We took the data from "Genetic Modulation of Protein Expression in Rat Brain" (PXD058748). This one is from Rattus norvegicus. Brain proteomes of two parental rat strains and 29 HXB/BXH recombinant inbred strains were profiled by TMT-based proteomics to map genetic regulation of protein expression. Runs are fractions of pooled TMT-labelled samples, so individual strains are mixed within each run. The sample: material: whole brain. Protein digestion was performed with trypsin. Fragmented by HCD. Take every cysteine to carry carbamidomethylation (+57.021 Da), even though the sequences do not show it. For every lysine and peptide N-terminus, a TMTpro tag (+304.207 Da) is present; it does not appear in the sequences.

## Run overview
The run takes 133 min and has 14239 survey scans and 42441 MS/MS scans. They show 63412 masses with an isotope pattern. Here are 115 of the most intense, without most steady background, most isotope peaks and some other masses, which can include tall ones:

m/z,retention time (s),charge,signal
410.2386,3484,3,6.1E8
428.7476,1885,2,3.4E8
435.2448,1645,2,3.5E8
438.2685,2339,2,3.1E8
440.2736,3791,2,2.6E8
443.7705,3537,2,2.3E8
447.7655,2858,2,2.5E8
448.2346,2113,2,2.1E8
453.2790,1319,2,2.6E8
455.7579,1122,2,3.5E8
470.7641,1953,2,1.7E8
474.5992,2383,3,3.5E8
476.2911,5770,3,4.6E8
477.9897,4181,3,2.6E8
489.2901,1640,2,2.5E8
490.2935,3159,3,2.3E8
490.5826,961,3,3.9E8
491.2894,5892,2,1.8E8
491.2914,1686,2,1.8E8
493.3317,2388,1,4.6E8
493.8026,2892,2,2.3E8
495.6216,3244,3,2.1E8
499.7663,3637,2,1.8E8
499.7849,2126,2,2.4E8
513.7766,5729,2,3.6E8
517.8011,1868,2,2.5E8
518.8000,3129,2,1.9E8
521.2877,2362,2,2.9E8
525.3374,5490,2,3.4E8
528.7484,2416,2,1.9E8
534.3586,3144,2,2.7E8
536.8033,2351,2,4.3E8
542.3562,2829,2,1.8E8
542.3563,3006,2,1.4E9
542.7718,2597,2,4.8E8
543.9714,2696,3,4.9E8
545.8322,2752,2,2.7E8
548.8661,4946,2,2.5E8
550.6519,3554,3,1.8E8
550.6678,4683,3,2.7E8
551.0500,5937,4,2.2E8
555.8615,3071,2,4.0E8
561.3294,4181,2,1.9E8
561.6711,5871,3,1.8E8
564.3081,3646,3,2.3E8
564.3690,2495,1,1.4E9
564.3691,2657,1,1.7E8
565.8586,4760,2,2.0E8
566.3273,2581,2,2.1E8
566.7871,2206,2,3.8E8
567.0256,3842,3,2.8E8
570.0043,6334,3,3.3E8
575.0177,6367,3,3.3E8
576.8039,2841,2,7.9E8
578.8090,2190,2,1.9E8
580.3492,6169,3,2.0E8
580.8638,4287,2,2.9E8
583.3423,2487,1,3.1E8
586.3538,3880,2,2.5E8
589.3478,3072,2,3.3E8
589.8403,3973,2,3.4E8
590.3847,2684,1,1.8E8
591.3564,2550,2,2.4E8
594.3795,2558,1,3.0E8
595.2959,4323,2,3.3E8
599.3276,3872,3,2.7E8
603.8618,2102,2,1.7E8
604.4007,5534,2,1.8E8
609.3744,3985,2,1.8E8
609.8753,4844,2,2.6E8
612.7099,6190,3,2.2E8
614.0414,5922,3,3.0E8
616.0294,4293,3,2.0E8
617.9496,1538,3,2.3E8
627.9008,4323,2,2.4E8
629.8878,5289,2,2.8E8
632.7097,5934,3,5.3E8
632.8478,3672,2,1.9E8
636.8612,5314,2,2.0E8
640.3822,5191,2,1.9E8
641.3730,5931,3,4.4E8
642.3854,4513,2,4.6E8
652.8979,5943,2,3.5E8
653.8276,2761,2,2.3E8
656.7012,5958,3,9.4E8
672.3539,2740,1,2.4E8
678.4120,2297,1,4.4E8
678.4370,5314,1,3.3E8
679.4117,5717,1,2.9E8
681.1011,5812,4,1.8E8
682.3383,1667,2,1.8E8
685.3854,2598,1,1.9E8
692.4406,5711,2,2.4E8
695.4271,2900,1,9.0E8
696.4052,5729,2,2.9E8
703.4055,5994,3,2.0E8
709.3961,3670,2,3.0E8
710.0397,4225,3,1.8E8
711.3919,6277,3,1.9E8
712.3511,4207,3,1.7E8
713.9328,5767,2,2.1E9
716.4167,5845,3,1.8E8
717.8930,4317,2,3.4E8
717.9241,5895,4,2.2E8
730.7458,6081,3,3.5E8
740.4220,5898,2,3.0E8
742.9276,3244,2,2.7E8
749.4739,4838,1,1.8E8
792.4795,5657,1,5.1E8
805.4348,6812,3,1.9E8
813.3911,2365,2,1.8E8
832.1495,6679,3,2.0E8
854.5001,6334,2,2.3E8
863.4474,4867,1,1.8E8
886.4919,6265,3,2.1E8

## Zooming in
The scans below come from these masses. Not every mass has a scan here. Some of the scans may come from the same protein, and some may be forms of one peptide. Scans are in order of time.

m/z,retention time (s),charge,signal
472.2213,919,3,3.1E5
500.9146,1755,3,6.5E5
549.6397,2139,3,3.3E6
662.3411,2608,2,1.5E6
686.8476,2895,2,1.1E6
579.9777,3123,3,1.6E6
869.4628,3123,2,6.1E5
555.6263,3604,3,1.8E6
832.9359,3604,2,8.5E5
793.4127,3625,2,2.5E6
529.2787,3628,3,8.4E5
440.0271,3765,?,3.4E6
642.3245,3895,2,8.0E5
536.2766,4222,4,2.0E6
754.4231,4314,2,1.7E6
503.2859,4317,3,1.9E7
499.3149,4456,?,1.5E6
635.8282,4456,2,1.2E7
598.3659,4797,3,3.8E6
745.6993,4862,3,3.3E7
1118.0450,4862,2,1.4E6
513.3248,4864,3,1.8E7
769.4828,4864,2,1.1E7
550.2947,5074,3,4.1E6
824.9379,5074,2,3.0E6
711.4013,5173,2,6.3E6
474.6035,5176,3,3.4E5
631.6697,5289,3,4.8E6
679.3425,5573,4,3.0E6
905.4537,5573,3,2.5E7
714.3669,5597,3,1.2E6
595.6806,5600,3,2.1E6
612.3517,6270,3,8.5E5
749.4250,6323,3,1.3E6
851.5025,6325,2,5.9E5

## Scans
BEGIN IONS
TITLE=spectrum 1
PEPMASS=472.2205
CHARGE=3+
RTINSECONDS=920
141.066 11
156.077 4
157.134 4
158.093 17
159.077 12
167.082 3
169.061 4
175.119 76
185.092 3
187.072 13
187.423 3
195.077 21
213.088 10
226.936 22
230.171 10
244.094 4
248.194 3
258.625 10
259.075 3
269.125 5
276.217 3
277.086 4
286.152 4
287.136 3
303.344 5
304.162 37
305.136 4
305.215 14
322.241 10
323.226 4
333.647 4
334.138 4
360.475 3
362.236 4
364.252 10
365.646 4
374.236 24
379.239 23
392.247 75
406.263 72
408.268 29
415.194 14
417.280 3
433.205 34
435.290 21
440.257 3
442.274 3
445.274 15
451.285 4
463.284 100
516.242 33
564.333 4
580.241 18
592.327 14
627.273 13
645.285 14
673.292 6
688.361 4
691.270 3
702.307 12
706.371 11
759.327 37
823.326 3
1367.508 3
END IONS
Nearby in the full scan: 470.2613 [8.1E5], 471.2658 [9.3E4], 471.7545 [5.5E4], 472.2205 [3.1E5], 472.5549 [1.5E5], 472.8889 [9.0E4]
Fragment ions: y1+ 175.12, y2+ 304.16, y3+ 433.21, y4+ 580.24, y7+ 823.33, b1+ 392.25, b2+ 463.28, b3+ 592.33, b5+ 706.37, y1-NH3+ 158.09, y2-H2O+ 286.15, y2-NH3+ 287.14, y3-H2O+ 415.19, y4-CH4SO+ 516.24, y5-CH4SO+ 645.29, y5-H2O+ 691.27, y6-CH4SO+ 702.31, y7-CH4SO+ 759.33, b2-H2O+ 445.27, b5-H2O+ 688.36, a1+ 364.25, a2+ 435.29, a3+ 564.33, EG-CO internal 159.08, EG-H2O internal 169.06, EG internal 187.07, EGG internal 244.09, EM(+15.99)-H2O internal 259.08, EM(+15.99) internal 277.09, cleaved tag 305.22
Suggested sequence: SAEGGEM(+15.99)EER (99%)

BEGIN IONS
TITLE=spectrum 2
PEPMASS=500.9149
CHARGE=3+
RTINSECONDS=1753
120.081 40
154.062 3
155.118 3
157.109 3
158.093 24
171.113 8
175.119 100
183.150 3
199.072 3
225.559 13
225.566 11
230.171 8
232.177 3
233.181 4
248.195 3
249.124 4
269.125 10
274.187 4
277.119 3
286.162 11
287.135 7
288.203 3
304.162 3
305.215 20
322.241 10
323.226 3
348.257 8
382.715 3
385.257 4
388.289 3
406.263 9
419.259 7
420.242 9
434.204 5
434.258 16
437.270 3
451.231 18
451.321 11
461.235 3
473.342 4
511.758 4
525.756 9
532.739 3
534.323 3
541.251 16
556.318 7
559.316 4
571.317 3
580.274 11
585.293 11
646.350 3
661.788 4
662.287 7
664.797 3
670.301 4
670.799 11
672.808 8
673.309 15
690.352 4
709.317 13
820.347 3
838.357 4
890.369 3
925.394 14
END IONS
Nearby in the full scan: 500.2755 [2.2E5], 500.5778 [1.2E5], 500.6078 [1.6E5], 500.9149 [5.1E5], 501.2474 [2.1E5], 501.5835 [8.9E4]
Fragment ions: y1+ 175.12, y2+ 304.16, y3+ 451.23, y4+ 580.27, y5+ 709.32, y6+ 838.36, y7+ 925.39, y8++ 541.25, b1+ 420.24, b5++ 461.24, b6++ 525.76, y1-H2O+ 157.11, y1-NH3+ 158.09, y2-NH3+ 287.14, y3-NH3+ 434.20, y6-H2O+ 820.35, y8-NH3++ 532.74, b2-NH3+ 559.32, b3-NH3+ 646.35, EF-CO internal 249.12, EF internal 277.12, imm F 120.08, cleaved tag 305.22
Suggested sequence: DRSEEEFER (99%)

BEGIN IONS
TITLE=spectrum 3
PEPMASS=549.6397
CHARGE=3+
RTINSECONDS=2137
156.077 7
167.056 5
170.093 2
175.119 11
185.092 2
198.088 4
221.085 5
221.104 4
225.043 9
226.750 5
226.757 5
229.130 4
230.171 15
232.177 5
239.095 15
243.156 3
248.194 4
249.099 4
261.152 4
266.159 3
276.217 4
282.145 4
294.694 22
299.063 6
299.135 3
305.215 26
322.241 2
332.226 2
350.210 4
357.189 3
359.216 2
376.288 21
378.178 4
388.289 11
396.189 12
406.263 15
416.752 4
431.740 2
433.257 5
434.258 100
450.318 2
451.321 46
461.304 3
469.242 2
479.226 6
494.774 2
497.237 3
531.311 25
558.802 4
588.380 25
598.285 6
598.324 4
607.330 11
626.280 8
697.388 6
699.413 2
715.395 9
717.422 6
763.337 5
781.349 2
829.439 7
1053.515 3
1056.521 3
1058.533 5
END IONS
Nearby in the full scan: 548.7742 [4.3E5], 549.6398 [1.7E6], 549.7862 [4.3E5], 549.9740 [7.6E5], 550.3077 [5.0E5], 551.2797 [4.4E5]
Fragment ions: y1+ 451.32, y2+ 588.38, y2++ 294.69, y3+ 717.42, y3++ 359.22, y7++ 558.80, y8++ 607.33, b1+ 434.26, b2+ 531.31, b4+ 715.40, b5+ 829.44, y3-H2O+ 699.41, y3-H2O++ 350.21, y8-H2O++ 598.32, b4-H2O+ 697.39, a1+ 406.26, PS internal 185.09, PPS internal 282.15, PSN internal 299.14, PPSN internal 396.19, PPSNT internal 497.24, PPSNTE internal 626.28, cleaved tag 305.22
Suggested sequence: EPPSNTEHK (99%)

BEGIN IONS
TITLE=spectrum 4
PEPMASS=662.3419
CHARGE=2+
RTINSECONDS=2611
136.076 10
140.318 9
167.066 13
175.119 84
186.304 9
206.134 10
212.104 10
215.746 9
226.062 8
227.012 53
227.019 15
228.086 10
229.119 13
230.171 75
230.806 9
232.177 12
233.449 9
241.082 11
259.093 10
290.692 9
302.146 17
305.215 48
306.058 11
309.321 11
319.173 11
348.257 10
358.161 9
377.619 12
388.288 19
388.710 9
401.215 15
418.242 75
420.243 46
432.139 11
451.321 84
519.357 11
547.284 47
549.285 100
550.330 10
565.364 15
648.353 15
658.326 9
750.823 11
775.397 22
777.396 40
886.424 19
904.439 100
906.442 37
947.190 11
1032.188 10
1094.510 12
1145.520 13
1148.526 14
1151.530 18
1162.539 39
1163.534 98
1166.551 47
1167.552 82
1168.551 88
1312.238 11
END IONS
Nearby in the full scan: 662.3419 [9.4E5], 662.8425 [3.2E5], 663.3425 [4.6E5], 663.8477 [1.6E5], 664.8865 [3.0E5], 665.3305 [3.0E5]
Fragment ions: y1+ 175.12, y3+ 319.17, y4+ 418.24, y5+ 547.28, y7+ 775.40, y8+ 904.44, b1+ 420.24, b2+ 549.29, b3+ 648.35, b4+ 777.40, b5+ 906.44, y3-NH3+ 302.15, y4-NH3+ 401.22, y8-H2O+ 886.42, EVE internal 358.16, cleaved tag 305.22
Suggested sequence: DEVEEVGSR (99%)

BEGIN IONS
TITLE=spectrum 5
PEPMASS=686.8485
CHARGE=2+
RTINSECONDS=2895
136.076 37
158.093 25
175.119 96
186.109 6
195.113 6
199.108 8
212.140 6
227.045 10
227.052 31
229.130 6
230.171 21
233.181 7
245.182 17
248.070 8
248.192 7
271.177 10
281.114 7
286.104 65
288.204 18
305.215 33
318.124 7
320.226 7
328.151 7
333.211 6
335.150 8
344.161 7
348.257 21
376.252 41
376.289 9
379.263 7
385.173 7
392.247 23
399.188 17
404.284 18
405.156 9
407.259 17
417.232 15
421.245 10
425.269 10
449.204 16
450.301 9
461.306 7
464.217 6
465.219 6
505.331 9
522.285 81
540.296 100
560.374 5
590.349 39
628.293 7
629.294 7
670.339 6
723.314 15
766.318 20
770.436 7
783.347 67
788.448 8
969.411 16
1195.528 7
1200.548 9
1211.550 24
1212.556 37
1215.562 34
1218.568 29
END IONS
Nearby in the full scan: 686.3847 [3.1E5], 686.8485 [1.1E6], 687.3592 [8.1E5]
Fragment ions: y1+ 175.12, y2+ 335.15, y6+ 783.35, y8+ 969.41, b1+ 404.28, b2+ 461.31, b3+ 590.35, b5+ 788.45, y1-NH3+ 158.09, y2-NH3+ 318.12, y3-NH3+ 405.16, y6-NH3+ 766.32, b5-H2O+ 770.44, a1+ 376.29, EPT internal 328.15, GEPT internal 385.17, PTYS internal 449.20, imm Y 136.08, cleaved tag 305.22
Suggested sequence: VGEPTYSCR (99%)

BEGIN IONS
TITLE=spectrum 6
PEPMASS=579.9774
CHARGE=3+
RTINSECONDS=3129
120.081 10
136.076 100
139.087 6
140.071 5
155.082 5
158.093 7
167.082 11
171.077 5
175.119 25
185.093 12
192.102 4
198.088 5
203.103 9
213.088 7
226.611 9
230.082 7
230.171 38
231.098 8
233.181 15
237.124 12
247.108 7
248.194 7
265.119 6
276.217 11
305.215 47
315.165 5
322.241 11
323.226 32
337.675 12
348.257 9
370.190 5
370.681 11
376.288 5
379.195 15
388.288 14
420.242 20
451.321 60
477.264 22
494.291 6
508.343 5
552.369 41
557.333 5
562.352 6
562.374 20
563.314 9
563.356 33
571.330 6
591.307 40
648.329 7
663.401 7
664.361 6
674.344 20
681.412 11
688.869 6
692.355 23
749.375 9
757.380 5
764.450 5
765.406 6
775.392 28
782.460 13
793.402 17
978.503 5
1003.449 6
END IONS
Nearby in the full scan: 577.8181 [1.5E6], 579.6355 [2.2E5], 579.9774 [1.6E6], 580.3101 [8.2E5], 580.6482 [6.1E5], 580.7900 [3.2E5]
Fragment ions: y1+ 451.32, y2+ 552.37, y3+ 681.41, y4+ 782.46, b1+ 420.24, b2+ 477.26, b3+ 591.31, b4+ 692.36, b5+ 793.40, y3-H2O+ 663.40, y4-H2O+ 764.45, b4-H2O+ 674.34, b5-H2O+ 775.39, a3+ 563.31, a4+ 664.36, a5+ 765.41, TT-H2O internal 185.09, TT internal 203.10, TE-H2O internal 213.09, TE internal 231.10, TY-CO internal 237.12, TY-H2O internal 247.11, TY internal 265.12, imm Y 136.08, cleaved tag 305.22
Suggested sequence: DGNTTYTETK (99%)

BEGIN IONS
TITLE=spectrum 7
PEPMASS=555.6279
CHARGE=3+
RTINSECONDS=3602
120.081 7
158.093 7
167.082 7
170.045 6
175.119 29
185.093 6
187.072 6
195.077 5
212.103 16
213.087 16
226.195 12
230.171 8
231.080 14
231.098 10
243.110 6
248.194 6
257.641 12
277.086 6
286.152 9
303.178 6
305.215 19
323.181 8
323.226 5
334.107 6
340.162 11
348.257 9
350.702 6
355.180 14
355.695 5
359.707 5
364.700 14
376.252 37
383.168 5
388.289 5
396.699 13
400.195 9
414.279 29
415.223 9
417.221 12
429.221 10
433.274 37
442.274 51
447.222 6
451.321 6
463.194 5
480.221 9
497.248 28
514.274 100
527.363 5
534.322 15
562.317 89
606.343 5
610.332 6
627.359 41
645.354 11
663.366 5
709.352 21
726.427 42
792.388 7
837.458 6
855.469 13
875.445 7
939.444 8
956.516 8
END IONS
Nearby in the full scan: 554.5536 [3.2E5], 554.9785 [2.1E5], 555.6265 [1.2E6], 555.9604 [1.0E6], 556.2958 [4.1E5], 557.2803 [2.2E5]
Fragment ions: y1+ 175.12, y2+ 303.18, y3+ 417.22, y4+ 514.27, y4++ 257.64, y5+ 627.36, y6+ 726.43, y7+ 855.47, y8+ 956.52, b1+ 376.25, b2+ 433.27, b3+ 562.32, b4+ 709.35, b6+ 939.44, y1-NH3+ 158.09, y2-NH3+ 286.15, y3-NH3+ 400.20, y4-NH3+ 497.25, y5-NH3+ 610.33, y7-H2O+ 837.46, b4-CH4SO+ 645.35, b5-H2O+ 792.39, b6-CH4SO+ 875.45, a1+ 348.26, a3+ 534.32, GE internal 187.07, PN internal 212.10, TE-H2O internal 213.09, TE internal 231.10, NQ internal 243.11, EM(+15.99) internal 277.09, GEM(+15.99) internal 334.11, PNQ internal 340.16, cleaved tag 305.22
Suggested sequence: AGEM(+15.99)TEVLPNQR (99%)

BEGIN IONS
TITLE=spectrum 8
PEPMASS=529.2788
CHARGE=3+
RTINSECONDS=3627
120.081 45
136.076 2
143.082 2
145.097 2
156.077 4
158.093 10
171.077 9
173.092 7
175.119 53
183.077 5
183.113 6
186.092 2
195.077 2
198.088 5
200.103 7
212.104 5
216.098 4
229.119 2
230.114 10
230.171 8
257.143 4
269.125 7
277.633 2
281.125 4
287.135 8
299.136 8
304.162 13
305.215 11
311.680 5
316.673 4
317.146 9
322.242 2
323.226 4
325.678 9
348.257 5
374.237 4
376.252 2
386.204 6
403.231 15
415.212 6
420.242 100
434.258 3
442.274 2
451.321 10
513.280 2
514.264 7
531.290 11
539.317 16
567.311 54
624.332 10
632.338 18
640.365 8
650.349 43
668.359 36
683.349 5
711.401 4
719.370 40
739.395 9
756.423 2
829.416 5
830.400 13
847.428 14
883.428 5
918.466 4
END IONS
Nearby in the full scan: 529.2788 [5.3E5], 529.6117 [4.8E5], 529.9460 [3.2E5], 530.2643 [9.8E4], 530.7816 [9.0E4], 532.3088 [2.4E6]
Fragment ions: y1+ 175.12, y2+ 304.16, y3+ 403.23, y4+ 531.29, y5+ 632.34, y5++ 316.67, y6+ 719.37, y7+ 847.43, y8+ 918.47, b1+ 420.24, b2+ 567.31, b3+ 668.36, b4+ 739.40, y1-NH3+ 158.09, y2-NH3+ 287.14, y3-NH3+ 386.20, y4-H2O+ 513.28, y4-NH3+ 514.26, y4-H2O++ 257.14, y7-H2O+ 829.42, y7-NH3+ 830.40, y7-H2O++ 415.21, b3-H2O+ 650.35, a2+ 539.32, a3+ 640.37, a4+ 711.40, TA-CO internal 145.10, TA internal 173.09, QS-H2O internal 198.09, AQ internal 200.10, TQ-H2O internal 212.10, QS internal 216.10, VE internal 229.12, TQ internal 230.11, QST-H2O internal 299.14, QST internal 317.15, imm F 120.08, cleaved tag 305.22
Suggested sequence: DFTAQSTQVER (99%)

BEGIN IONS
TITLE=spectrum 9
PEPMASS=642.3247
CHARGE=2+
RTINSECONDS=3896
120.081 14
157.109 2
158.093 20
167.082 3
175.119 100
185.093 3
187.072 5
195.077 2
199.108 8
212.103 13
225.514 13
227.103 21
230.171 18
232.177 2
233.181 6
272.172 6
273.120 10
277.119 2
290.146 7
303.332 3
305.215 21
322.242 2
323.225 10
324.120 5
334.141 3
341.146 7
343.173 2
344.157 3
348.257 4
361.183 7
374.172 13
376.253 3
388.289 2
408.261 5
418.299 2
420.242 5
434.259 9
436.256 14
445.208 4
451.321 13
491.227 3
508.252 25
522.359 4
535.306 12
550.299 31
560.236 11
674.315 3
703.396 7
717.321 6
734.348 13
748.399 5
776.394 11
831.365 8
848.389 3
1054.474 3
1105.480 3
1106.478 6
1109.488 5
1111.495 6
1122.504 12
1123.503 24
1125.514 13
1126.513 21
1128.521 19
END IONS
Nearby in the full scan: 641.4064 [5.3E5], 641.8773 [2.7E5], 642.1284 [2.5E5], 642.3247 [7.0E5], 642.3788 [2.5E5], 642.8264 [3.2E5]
Fragment ions: y1+ 175.12, y2+ 290.15, y3+ 361.18, y4+ 508.25, y6+ 734.35, y7+ 848.39, b1+ 436.26, b2+ 550.30, b4+ 776.39, y1-H2O+ 157.11, y1-NH3+ 158.09, y2-NH3+ 273.12, y3-H2O+ 343.17, y3-NH3+ 344.16, y4-NH3+ 491.23, y6-NH3+ 717.32, y7-NH3+ 831.37, a1+ 408.26, a4+ 748.40, AD internal 187.07, PE-CO internal 199.11, NP internal 212.10, PE internal 227.10, EF internal 277.12, FAD internal 334.14, NPE internal 341.15, PEF internal 374.17, PEFA internal 445.21, PEFAD internal 560.24, imm F 120.08, cleaved tag 305.22
Suggested sequence: MNPEFADR (99%)

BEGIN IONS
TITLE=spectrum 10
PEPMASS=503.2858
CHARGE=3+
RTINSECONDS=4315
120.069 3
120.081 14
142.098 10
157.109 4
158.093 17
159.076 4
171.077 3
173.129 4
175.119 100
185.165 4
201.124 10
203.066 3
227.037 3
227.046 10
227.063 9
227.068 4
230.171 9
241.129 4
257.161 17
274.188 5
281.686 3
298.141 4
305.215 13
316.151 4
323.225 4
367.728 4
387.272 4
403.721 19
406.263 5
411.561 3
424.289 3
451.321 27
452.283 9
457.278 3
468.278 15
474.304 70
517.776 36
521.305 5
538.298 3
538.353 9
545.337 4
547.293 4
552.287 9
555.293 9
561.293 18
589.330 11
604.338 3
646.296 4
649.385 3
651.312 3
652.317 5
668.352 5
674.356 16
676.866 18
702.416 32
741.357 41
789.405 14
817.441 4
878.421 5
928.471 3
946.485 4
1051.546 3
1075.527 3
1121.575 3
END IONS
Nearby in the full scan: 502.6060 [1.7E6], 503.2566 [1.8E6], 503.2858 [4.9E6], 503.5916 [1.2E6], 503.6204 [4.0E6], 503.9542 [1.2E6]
Fragment ions: y1+ 175.12, y2+ 274.19, y3+ 387.27, y4+ 474.30, y5+ 589.33, y6+ 702.42, y7+ 817.44, y8+ 946.49, b1+ 406.26, b2++ 281.69, b4++ 403.72, b6++ 517.78, b7+ 1121.58, b7++ 561.29, y1-H2O+ 157.11, y1-NH3+ 158.09, y2-NH3+ 257.16, y4-NH3+ 457.28, y8-H2O+ 928.47, b2-NH3+ 545.34, b4-NH3+ 789.41, b7-H2O++ 552.29, SL-CO internal 173.13, SL internal 201.12, DS internal 203.07, LDS-H2O internal 298.14, LDS internal 316.15, cleaved tag 305.22
Suggested sequence: TREDLDSLVR (99%)

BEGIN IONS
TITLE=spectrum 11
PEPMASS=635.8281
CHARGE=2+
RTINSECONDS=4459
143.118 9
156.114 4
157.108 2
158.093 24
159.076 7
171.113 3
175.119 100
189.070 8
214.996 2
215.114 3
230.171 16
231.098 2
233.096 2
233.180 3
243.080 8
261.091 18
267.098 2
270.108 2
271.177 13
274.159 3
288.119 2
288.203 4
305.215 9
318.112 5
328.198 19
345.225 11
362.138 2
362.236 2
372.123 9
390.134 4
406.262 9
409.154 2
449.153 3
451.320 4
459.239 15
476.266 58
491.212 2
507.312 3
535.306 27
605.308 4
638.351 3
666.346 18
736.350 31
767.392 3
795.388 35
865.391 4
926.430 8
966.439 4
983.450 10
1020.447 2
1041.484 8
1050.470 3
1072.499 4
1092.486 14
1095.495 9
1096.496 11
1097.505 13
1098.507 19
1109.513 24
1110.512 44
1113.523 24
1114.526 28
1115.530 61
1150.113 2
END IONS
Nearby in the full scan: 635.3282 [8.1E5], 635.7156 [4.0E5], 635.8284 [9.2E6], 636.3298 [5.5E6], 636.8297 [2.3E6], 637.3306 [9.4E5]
Fragment ions: y1+ 175.12, y2+ 288.20, y3+ 345.23, y4+ 476.27, y5+ 605.31, y6+ 736.35, y7+ 865.39, b1+ 406.26, b2+ 535.31, b3+ 666.35, b4+ 795.39, b5+ 926.43, b6+ 983.45, y1-H2O+ 157.11, y1-NH3+ 158.09, y2-NH3+ 271.18, y3-NH3+ 328.20, y4-NH3+ 459.24, a2+ 507.31, a3+ 638.35, a4+ 767.39, GL-CO internal 143.12, GL internal 171.11, MG internal 189.07, EM-CO internal 233.10, EM-H2O internal 243.08, EM internal 261.09, EMG internal 318.11, EME-H2O internal 372.12, EME internal 390.13, MEMG internal 449.15, cleaved tag 305.22
Suggested sequence: TEMEMGLR (99%)

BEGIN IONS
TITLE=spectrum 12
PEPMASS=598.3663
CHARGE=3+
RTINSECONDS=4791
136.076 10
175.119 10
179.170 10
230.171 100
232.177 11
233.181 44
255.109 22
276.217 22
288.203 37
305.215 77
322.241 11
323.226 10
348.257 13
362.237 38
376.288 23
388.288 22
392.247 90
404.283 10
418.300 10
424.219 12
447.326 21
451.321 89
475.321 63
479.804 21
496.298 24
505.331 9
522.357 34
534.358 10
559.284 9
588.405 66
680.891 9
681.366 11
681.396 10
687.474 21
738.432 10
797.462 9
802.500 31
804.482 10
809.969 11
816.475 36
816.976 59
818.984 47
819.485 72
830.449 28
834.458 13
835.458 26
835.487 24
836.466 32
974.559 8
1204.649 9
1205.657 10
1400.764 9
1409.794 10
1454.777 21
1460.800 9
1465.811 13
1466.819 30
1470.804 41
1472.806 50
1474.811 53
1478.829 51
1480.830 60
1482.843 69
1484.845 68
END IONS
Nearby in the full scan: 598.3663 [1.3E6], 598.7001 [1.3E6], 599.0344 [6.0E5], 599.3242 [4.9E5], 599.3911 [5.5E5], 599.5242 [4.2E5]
Fragment ions: y1+ 451.32, y2+ 522.36, y4+ 738.43, y5+ 835.49, y6++ 496.30, b1+ 362.24, b2+ 475.32, b3+ 588.41, b4+ 687.47, b5+ 802.50, b6++ 479.80, y2-NH3+ 505.33, y6-NH3+ 974.56, a2+ 447.33, cleaved tag 305.22
Suggested sequence: GLLVDRPSEAK (99%)

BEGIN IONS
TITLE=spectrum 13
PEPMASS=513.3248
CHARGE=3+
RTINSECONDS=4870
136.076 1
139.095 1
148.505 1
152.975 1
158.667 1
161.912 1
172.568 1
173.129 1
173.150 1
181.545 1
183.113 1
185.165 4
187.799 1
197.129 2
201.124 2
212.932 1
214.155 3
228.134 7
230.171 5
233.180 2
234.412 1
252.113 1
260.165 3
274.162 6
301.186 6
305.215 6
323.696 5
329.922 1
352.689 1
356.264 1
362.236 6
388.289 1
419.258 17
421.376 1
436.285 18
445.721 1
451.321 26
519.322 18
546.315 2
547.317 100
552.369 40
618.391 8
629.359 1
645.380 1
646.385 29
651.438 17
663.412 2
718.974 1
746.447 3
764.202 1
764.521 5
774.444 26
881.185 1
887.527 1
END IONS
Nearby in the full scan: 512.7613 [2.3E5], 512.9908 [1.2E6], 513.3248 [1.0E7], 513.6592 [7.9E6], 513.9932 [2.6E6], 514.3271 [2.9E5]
Fragment ions: y1+ 451.32, y2+ 552.37, y3+ 651.44, y4+ 764.52, b1+ 362.24, b2+ 419.26, b3+ 547.32, b4+ 646.39, b5+ 774.44, b6+ 887.53, b4-NH3+ 629.36, a3+ 519.32, a4+ 618.39, a5+ 746.45, VT-CO internal 173.13, VT-H2O internal 183.11, VT internal 201.12, QV internal 228.13, cleaved tag 305.22
Suggested sequence: GGQVQIVTK (99%)

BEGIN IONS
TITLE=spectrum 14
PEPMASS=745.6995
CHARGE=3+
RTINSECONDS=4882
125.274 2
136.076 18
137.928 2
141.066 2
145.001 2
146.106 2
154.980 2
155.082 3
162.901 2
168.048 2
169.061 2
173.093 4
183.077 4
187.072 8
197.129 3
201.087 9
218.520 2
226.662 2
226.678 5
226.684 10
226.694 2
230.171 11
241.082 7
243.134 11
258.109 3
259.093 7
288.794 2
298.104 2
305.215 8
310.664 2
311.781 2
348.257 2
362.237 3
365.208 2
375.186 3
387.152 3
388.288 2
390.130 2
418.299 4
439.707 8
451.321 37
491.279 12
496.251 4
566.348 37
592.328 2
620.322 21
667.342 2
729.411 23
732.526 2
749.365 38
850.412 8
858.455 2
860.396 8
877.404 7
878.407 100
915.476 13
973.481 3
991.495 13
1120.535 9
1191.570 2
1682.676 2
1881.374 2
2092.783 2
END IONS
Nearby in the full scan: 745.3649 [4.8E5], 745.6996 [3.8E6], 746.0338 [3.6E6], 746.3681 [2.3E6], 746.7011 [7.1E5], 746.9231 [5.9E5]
Fragment ions: y1+ 451.32, y2+ 566.35, y3+ 729.41, y3++ 365.21, y4+ 858.46, y5+ 915.48, b1+ 362.24, b2+ 491.28, b3+ 620.32, b4+ 749.37, b5+ 878.41, b6+ 991.50, b7+ 1120.54, b8+ 1191.57, b5-H2O+ 860.40, b6-H2O+ 973.48, a3+ 592.33, a5+ 850.41, EG-H2O internal 169.06, EA-CO internal 173.09, EA-H2O internal 183.08, EG internal 187.07, EA internal 201.09, EE-H2O internal 241.08, EI internal 243.13, AEG internal 258.11, EE internal 259.09, EAEG internal 387.15, imm Y 136.08, cleaved tag 305.22
Suggested sequence: GEEEEIEAEGEYDK (99%)

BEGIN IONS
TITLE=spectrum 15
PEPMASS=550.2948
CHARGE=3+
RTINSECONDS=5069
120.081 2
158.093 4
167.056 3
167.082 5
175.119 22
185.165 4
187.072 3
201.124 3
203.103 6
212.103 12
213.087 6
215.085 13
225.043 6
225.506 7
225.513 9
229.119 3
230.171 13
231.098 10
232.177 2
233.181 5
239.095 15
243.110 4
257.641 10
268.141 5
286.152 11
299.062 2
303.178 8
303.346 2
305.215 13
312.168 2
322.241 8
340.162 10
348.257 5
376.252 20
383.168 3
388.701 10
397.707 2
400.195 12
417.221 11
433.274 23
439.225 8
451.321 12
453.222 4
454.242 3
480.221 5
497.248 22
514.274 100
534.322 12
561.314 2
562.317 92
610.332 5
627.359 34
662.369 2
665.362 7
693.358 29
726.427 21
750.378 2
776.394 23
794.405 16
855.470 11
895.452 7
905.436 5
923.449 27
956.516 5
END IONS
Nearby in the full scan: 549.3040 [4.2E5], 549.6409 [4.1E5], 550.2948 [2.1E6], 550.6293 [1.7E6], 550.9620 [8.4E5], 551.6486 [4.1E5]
Compared with scan 7, the neutral mass is about 16.00 Da lighter. The peaks in common include that scan's y2+, y3+, y4+, y4++, y5+, y6+, y7+ and y8+. Shifted by that mass: that scan's b4+ to 693.36, b6+ to 923.45.
Fragment ions: y1+ 175.12, y2+ 303.18, y3+ 417.22, y4+ 514.27, y4++ 257.64, y5+ 627.36, y6+ 726.43, y7+ 855.47, y8+ 956.52, b1+ 376.25, b2+ 433.27, b3+ 562.32, b4+ 693.36, b5+ 794.41, b6+ 923.45, y1-NH3+ 158.09, y2-NH3+ 286.15, y3-NH3+ 400.20, y4-NH3+ 497.25, y5-NH3+ 610.33, b5-H2O+ 776.39, b6-H2O+ 905.44, a1+ 348.26, a3+ 534.32, a4+ 665.36, a6+ 895.45, GE internal 187.07, EV-CO internal 201.12, TE-CO internal 203.10, PN internal 212.10, TE-H2O internal 213.09, EV internal 229.12, TE internal 231.10, NQ internal 243.11, PNQ internal 340.16, cleaved tag 305.22
Suggested sequence: AGEMTEVLPNQR (99%)

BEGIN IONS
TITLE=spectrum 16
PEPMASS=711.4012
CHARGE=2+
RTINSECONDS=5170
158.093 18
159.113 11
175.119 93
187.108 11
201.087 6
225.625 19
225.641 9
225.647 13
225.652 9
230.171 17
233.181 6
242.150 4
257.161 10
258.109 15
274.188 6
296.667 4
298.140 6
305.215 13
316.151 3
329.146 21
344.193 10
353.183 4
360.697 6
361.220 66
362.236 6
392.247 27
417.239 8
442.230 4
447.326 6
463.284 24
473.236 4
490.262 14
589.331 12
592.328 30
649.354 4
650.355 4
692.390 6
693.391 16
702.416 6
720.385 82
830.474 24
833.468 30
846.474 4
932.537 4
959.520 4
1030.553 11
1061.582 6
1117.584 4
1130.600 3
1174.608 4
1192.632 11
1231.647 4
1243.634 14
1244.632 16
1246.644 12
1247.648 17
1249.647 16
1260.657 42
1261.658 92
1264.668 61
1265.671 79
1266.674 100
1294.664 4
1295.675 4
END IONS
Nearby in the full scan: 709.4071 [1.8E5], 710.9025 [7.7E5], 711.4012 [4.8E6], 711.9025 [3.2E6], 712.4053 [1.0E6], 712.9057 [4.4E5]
Fragment ions: y1+ 175.12, y2+ 274.19, y3+ 361.22, y4+ 490.26, y5+ 589.33, y6+ 702.42, y7+ 830.47, y8+ 959.52, y9+ 1030.55, b1+ 392.25, b2+ 463.28, b3+ 592.33, b4+ 720.39, b5+ 833.47, b6+ 932.54, b7+ 1061.58, y1-NH3+ 158.09, y2-NH3+ 257.16, y3-NH3+ 344.19, y4-NH3+ 473.24, b8-H2O+ 1130.60, a4+ 692.39, SV-CO internal 159.11, SV internal 187.11, AE internal 201.09, QI internal 242.15, EQ internal 258.11, VES-H2O internal 298.14, VES internal 316.15, AEQ internal 329.15, AEQI internal 442.23, cleaved tag 305.22
Suggested sequence: SAEQIVESVR (99%)

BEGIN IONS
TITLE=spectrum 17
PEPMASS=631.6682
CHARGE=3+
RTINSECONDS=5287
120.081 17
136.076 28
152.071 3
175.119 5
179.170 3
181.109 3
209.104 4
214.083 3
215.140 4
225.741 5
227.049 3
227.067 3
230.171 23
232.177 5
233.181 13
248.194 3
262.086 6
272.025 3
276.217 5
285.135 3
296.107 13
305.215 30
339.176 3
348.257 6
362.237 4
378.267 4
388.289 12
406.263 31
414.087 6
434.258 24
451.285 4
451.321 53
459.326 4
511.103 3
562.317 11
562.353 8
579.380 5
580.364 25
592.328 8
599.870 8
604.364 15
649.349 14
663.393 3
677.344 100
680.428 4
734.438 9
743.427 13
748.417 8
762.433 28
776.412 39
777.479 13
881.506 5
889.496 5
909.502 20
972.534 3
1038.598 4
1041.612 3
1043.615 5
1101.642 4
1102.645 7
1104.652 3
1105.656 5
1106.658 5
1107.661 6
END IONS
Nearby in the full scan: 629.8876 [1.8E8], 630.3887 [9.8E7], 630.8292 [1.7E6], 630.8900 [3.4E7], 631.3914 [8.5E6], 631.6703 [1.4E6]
Fragment ions: y1+ 451.32, y2+ 580.36, y3+ 743.43, b1+ 434.26, b2+ 562.32, b3+ 677.34, b4+ 776.41, b5+ 889.50, y2-H2O+ 562.35, b6-H2O+ 972.53, a1+ 406.26, a3+ 649.35, a4+ 748.42, IT internal 215.14, TC internal 262.09, imm Y 136.08, cleaved tag 305.22
Suggested sequence: EQDVITCYEK (99%)

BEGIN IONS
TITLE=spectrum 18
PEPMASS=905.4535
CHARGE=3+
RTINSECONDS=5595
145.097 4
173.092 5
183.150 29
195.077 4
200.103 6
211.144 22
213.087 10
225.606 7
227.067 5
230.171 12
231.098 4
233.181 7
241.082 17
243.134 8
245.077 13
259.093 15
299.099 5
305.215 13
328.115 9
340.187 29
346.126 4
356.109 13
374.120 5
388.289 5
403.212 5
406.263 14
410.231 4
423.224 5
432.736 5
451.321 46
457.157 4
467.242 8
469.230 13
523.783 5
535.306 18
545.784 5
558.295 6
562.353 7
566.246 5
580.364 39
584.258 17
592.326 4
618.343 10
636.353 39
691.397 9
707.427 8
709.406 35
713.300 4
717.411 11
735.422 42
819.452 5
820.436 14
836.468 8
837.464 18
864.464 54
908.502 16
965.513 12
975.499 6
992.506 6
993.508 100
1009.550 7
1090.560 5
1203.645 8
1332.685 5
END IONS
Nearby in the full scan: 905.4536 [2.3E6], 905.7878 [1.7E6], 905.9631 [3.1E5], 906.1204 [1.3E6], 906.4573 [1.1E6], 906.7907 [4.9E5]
Fragment ions: y1+ 451.32, y2+ 580.36, y3+ 709.41, y4+ 837.46, y5+ 908.50, y6+ 1009.55, b1+ 406.26, b2+ 535.31, b3+ 636.35, b4+ 735.42, b5+ 864.46, b6+ 993.51, b7+ 1090.56, b8+ 1203.65, b9+ 1332.69, y2-H2O+ 562.35, y3-H2O+ 691.40, y4-H2O+ 819.45, y4-NH3+ 820.44, y4-H2O++ 410.23, b3-H2O+ 618.34, b4-H2O+ 717.41, b6-H2O+ 975.50, a4+ 707.43, a5+ 836.47, a6+ 965.51, TA-CO internal 145.10, TA internal 173.09, PL-CO internal 183.15, AQ internal 200.10, PL internal 211.14, ET-H2O internal 213.09, ED-H2O internal 227.07, ET internal 231.10, EE-H2O internal 241.08, LE internal 243.13, ED internal 245.08, EE internal 259.09, DET-H2O internal 328.12, EPL internal 340.19, DET internal 346.13, EED-H2O internal 356.11, EED internal 374.12, EEPL internal 469.23, PLEED internal 584.26, PLEEDE internal 713.30, cleaved tag 305.22
Suggested sequence: TETVEEPLEEDETAQEEK (99%)

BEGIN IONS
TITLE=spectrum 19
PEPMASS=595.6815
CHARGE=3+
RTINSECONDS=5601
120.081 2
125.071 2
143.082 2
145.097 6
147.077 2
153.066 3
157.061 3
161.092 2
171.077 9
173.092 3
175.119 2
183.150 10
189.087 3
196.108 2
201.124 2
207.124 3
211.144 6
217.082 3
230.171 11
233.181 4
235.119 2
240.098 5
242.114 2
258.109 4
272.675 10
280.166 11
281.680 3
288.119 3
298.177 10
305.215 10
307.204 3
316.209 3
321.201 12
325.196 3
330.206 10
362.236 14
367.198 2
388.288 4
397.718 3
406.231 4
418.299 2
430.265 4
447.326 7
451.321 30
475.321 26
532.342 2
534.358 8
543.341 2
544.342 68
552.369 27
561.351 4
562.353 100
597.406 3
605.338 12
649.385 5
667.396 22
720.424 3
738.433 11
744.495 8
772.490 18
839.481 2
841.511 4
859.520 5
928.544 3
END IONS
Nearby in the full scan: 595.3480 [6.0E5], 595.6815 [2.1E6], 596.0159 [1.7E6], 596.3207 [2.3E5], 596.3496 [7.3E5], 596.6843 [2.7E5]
Fragment ions: y1+ 451.32, y2+ 552.37, y3+ 667.40, y4+ 738.43, y5+ 839.48, b1+ 362.24, b2+ 475.32, b3+ 562.35, b5+ 772.49, b6+ 859.52, y3-H2O+ 649.39, y3-H2O++ 325.20, y4-H2O+ 720.42, b3-H2O+ 544.34, b6-H2O+ 841.51, b7-H2O+ 928.54, a2+ 447.33, a3+ 534.36, a5+ 744.50, TA-CO internal 145.10, ST-CO internal 161.09, ST-H2O internal 171.08, TA internal 173.09, PL-CO internal 183.15, ST internal 189.09, LS internal 201.12, PL internal 211.14, DT internal 217.08, LSP-H2O internal 280.17, TAD internal 288.12, LSP internal 298.18, cleaved tag 305.22
Suggested sequence: GLSPLSSTADTK (99%)

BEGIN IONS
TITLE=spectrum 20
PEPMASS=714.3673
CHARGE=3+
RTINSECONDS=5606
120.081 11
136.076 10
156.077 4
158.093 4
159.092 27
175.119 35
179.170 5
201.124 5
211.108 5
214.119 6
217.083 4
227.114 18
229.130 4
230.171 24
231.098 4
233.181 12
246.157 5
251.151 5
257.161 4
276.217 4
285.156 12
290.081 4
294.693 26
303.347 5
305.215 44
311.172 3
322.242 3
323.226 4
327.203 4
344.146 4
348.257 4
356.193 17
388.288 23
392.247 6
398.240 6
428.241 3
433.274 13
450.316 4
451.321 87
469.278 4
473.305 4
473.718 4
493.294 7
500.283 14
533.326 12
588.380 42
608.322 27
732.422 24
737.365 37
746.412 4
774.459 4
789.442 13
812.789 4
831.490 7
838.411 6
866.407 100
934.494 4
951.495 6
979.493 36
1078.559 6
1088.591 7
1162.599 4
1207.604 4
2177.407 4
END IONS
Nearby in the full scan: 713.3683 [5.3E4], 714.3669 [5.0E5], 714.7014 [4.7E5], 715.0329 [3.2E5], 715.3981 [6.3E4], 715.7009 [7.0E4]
Fragment ions: y1+ 451.32, y2+ 588.38, y2++ 294.69, y3+ 774.46, y4+ 934.49, y6+ 1162.60, b1+ 392.25, b2+ 493.29, b3+ 608.32, b4+ 737.37, b5+ 866.41, b6+ 979.49, b7+ 1078.56, b8+ 1207.60, a5+ 838.41, a6+ 951.50, TD internal 217.08, EC internal 290.08, imm W 159.09, cleaved tag 305.22
Suggested sequence: STDEEIVECWHK (99%)

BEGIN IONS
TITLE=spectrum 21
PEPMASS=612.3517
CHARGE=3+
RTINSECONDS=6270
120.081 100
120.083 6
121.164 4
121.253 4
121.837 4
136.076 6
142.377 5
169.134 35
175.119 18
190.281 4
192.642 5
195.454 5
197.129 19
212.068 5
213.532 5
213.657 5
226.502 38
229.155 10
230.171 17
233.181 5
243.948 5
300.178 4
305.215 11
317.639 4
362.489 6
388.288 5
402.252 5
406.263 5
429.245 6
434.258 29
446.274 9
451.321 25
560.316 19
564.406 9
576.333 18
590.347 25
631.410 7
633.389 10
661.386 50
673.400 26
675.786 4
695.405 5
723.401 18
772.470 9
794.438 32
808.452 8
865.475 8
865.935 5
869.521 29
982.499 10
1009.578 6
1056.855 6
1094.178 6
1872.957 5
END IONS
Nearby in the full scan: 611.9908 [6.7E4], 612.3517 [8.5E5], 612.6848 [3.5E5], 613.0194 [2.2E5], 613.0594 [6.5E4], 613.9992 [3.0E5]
Fragment ions: y1+ 175.12, y4+ 446.27, y5+ 560.32, y6+ 673.40, y7+ 772.47, y8+ 869.52, b1+ 434.26, b3+ 590.35, b4+ 661.39, b5+ 808.45, b6+ 865.48, y4-NH3+ 429.25, y10-H2O+ 1009.58, a1+ 406.26, a4+ 633.39, PV-CO internal 169.13, PV internal 197.13, imm F 120.08, cleaved tag 305.22
Suggested sequence: EVGAFGTPVINLGTR (99%)

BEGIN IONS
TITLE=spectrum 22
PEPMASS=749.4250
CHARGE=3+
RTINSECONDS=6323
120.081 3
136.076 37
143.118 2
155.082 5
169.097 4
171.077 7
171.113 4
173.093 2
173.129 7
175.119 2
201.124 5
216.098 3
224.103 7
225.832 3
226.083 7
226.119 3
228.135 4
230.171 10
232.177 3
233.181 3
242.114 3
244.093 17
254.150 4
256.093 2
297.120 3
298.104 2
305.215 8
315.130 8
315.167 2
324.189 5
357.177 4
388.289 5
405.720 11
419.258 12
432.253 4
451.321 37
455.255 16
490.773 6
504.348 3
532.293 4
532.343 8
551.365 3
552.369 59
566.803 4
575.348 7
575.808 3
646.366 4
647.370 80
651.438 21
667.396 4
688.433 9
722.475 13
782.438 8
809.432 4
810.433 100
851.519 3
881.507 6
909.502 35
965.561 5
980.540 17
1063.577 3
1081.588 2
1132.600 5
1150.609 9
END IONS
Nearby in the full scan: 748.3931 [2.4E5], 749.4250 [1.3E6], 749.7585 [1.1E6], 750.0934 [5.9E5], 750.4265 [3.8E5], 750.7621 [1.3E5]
Fragment ions: y1+ 451.32, y2+ 552.37, y3+ 651.44, y4+ 722.48, y5+ 851.52, y6+ 965.56, b1+ 419.26, b2+ 532.34, b3+ 647.37, b4+ 810.43, b5+ 909.50, b6+ 980.54, b7+ 1081.59, b7-H2O+ 1063.58, b8-H2O+ 1150.61, a2+ 504.35, a4+ 782.44, a5+ 881.51, VA-CO internal 143.12, AT-H2O internal 155.08, VA internal 171.11, AT internal 173.09, SI-CO internal 173.13, SI internal 201.12, NE-CO internal 216.10, NE-H2O internal 226.08, IN internal 228.14, NE internal 244.09, NEA-H2O internal 297.12, NEA internal 315.13, SIN internal 315.17, INE internal 357.18, imm Y 136.08, cleaved tag 305.22
Suggested sequence: NLDYVATSINEAVTK (99%)

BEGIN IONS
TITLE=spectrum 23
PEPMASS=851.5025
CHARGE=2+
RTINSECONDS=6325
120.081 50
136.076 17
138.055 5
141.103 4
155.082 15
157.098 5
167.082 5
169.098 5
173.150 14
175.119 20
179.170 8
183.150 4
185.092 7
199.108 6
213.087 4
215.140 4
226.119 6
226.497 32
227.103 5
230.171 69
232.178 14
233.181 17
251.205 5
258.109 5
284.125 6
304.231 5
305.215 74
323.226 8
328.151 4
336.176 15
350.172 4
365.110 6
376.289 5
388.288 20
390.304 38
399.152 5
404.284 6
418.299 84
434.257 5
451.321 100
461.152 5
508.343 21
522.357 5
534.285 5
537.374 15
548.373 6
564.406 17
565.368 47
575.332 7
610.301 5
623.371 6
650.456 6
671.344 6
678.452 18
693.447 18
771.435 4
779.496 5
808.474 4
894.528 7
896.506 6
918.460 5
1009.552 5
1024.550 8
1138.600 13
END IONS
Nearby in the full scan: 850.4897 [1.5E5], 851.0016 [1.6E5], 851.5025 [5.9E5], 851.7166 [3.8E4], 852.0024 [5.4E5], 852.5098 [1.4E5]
Fragment ions: y1+ 451.32, y2+ 564.41, y3+ 693.45, y4+ 808.47, y6+ 1024.55, b1+ 418.30, b2+ 565.37, b3+ 678.45, b4+ 779.50, b5+ 894.53, b6+ 1009.55, b7+ 1138.60, a1+ 390.30, a2+ 537.37, a3+ 650.46, IT internal 215.14, TDDE internal 461.15, imm F 120.08, cleaved tag 305.22
Suggested sequence: LFITDDELK (99%)

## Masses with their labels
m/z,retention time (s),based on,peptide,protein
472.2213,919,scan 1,SAEGGEM(+15.99)EER,Atp2b3
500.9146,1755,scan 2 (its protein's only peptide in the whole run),DRSEEEFER,Nfrkb (rests on one peptide)
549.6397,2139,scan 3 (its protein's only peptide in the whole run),EPPSNTEHK,Abcb9 (rests on one peptide)
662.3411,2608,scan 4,DEVEEVGSR,Syne1
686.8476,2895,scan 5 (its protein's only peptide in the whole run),VGEPTYSCR,Ubr2 (rests on one peptide)
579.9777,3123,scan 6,DGNTTYTETK,Acin1
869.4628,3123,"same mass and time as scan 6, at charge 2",DGNTTYTETK,Acin1
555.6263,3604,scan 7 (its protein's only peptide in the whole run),AGEM(+15.99)TEVLPNQR,Sec14l2 (rests on one peptide)
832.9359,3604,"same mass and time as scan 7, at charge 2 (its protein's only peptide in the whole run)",AGEM(+15.99)TEVLPNQR,Sec14l2 (rests on one peptide)
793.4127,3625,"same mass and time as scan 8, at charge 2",DFTAQSTQVER,Syne1
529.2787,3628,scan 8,DFTAQSTQVER,Syne1
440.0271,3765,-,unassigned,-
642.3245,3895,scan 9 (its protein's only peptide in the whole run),MNPEFADR,Erc2 (rests on one peptide)
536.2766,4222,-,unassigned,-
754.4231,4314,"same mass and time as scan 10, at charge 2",TREDLDSLVR,Dcxr
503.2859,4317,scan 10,TREDLDSLVR,Dcxr
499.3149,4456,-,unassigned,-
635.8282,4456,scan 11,TEMEMGLR,Hk1
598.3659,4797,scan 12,GLLVDRPSEAK,Acin1
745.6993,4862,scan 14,GEEEEIEAEGEYDK,Map2
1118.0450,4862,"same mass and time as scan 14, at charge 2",GEEEEIEAEGEYDK,Map2
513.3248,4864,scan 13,GGQVQIVTK,a variant or close relative of Map2
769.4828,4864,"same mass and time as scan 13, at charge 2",GGQVQIVTK,a variant or close relative of Map2
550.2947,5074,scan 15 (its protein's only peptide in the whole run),AGEMTEVLPNQR,Sec14l2 (rests on one peptide)
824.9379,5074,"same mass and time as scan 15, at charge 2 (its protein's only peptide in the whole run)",AGEMTEVLPNQR,Sec14l2 (rests on one peptide)
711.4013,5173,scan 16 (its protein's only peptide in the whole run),SAEQIVESVR,Sco2 (rests on one peptide)
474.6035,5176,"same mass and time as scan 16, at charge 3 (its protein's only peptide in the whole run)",SAEQIVESVR,Sco2 (rests on one peptide)
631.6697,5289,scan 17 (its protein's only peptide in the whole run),EQDVITCYEK,Ttc7b (rests on one peptide)
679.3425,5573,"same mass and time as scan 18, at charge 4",TETVEEPLEEDETAQEEK,Hsp90b1
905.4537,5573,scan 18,TETVEEPLEEDETAQEEK,Hsp90b1
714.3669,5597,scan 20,STDEEIVECWHK,Syne1
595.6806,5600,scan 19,GLSPLSSTADTK,Acin1
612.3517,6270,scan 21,EVGAFGTPVINLGTR,Gne
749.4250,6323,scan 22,NLDYVATSINEAVTK,Got1
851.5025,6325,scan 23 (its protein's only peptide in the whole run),LFITDDELK,Trpm3 (rests on one peptide)

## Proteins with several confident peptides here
- Scans 4, 8 and 20: 3 peptides of Spectrin repeat containing nuclear envelope protein 1 (Syne1, A0ABK0LEP2). These scans cover residues 2289-2299, 2978-2989 and 3641-3649 of its 8820 residues.
- Scans 6, 12 and 19: 3 peptides of Apoptotic chromatin condensation inducer in the nucleus (Acin1, E9PST5). These scans cover residues 477-488, 664-673 and 1097-1107 of its 1339 residues.
- Scans 13 and 14: 2 peptides of Microtubule-associated protein 2 (Map2, P15146) or of its close relatives.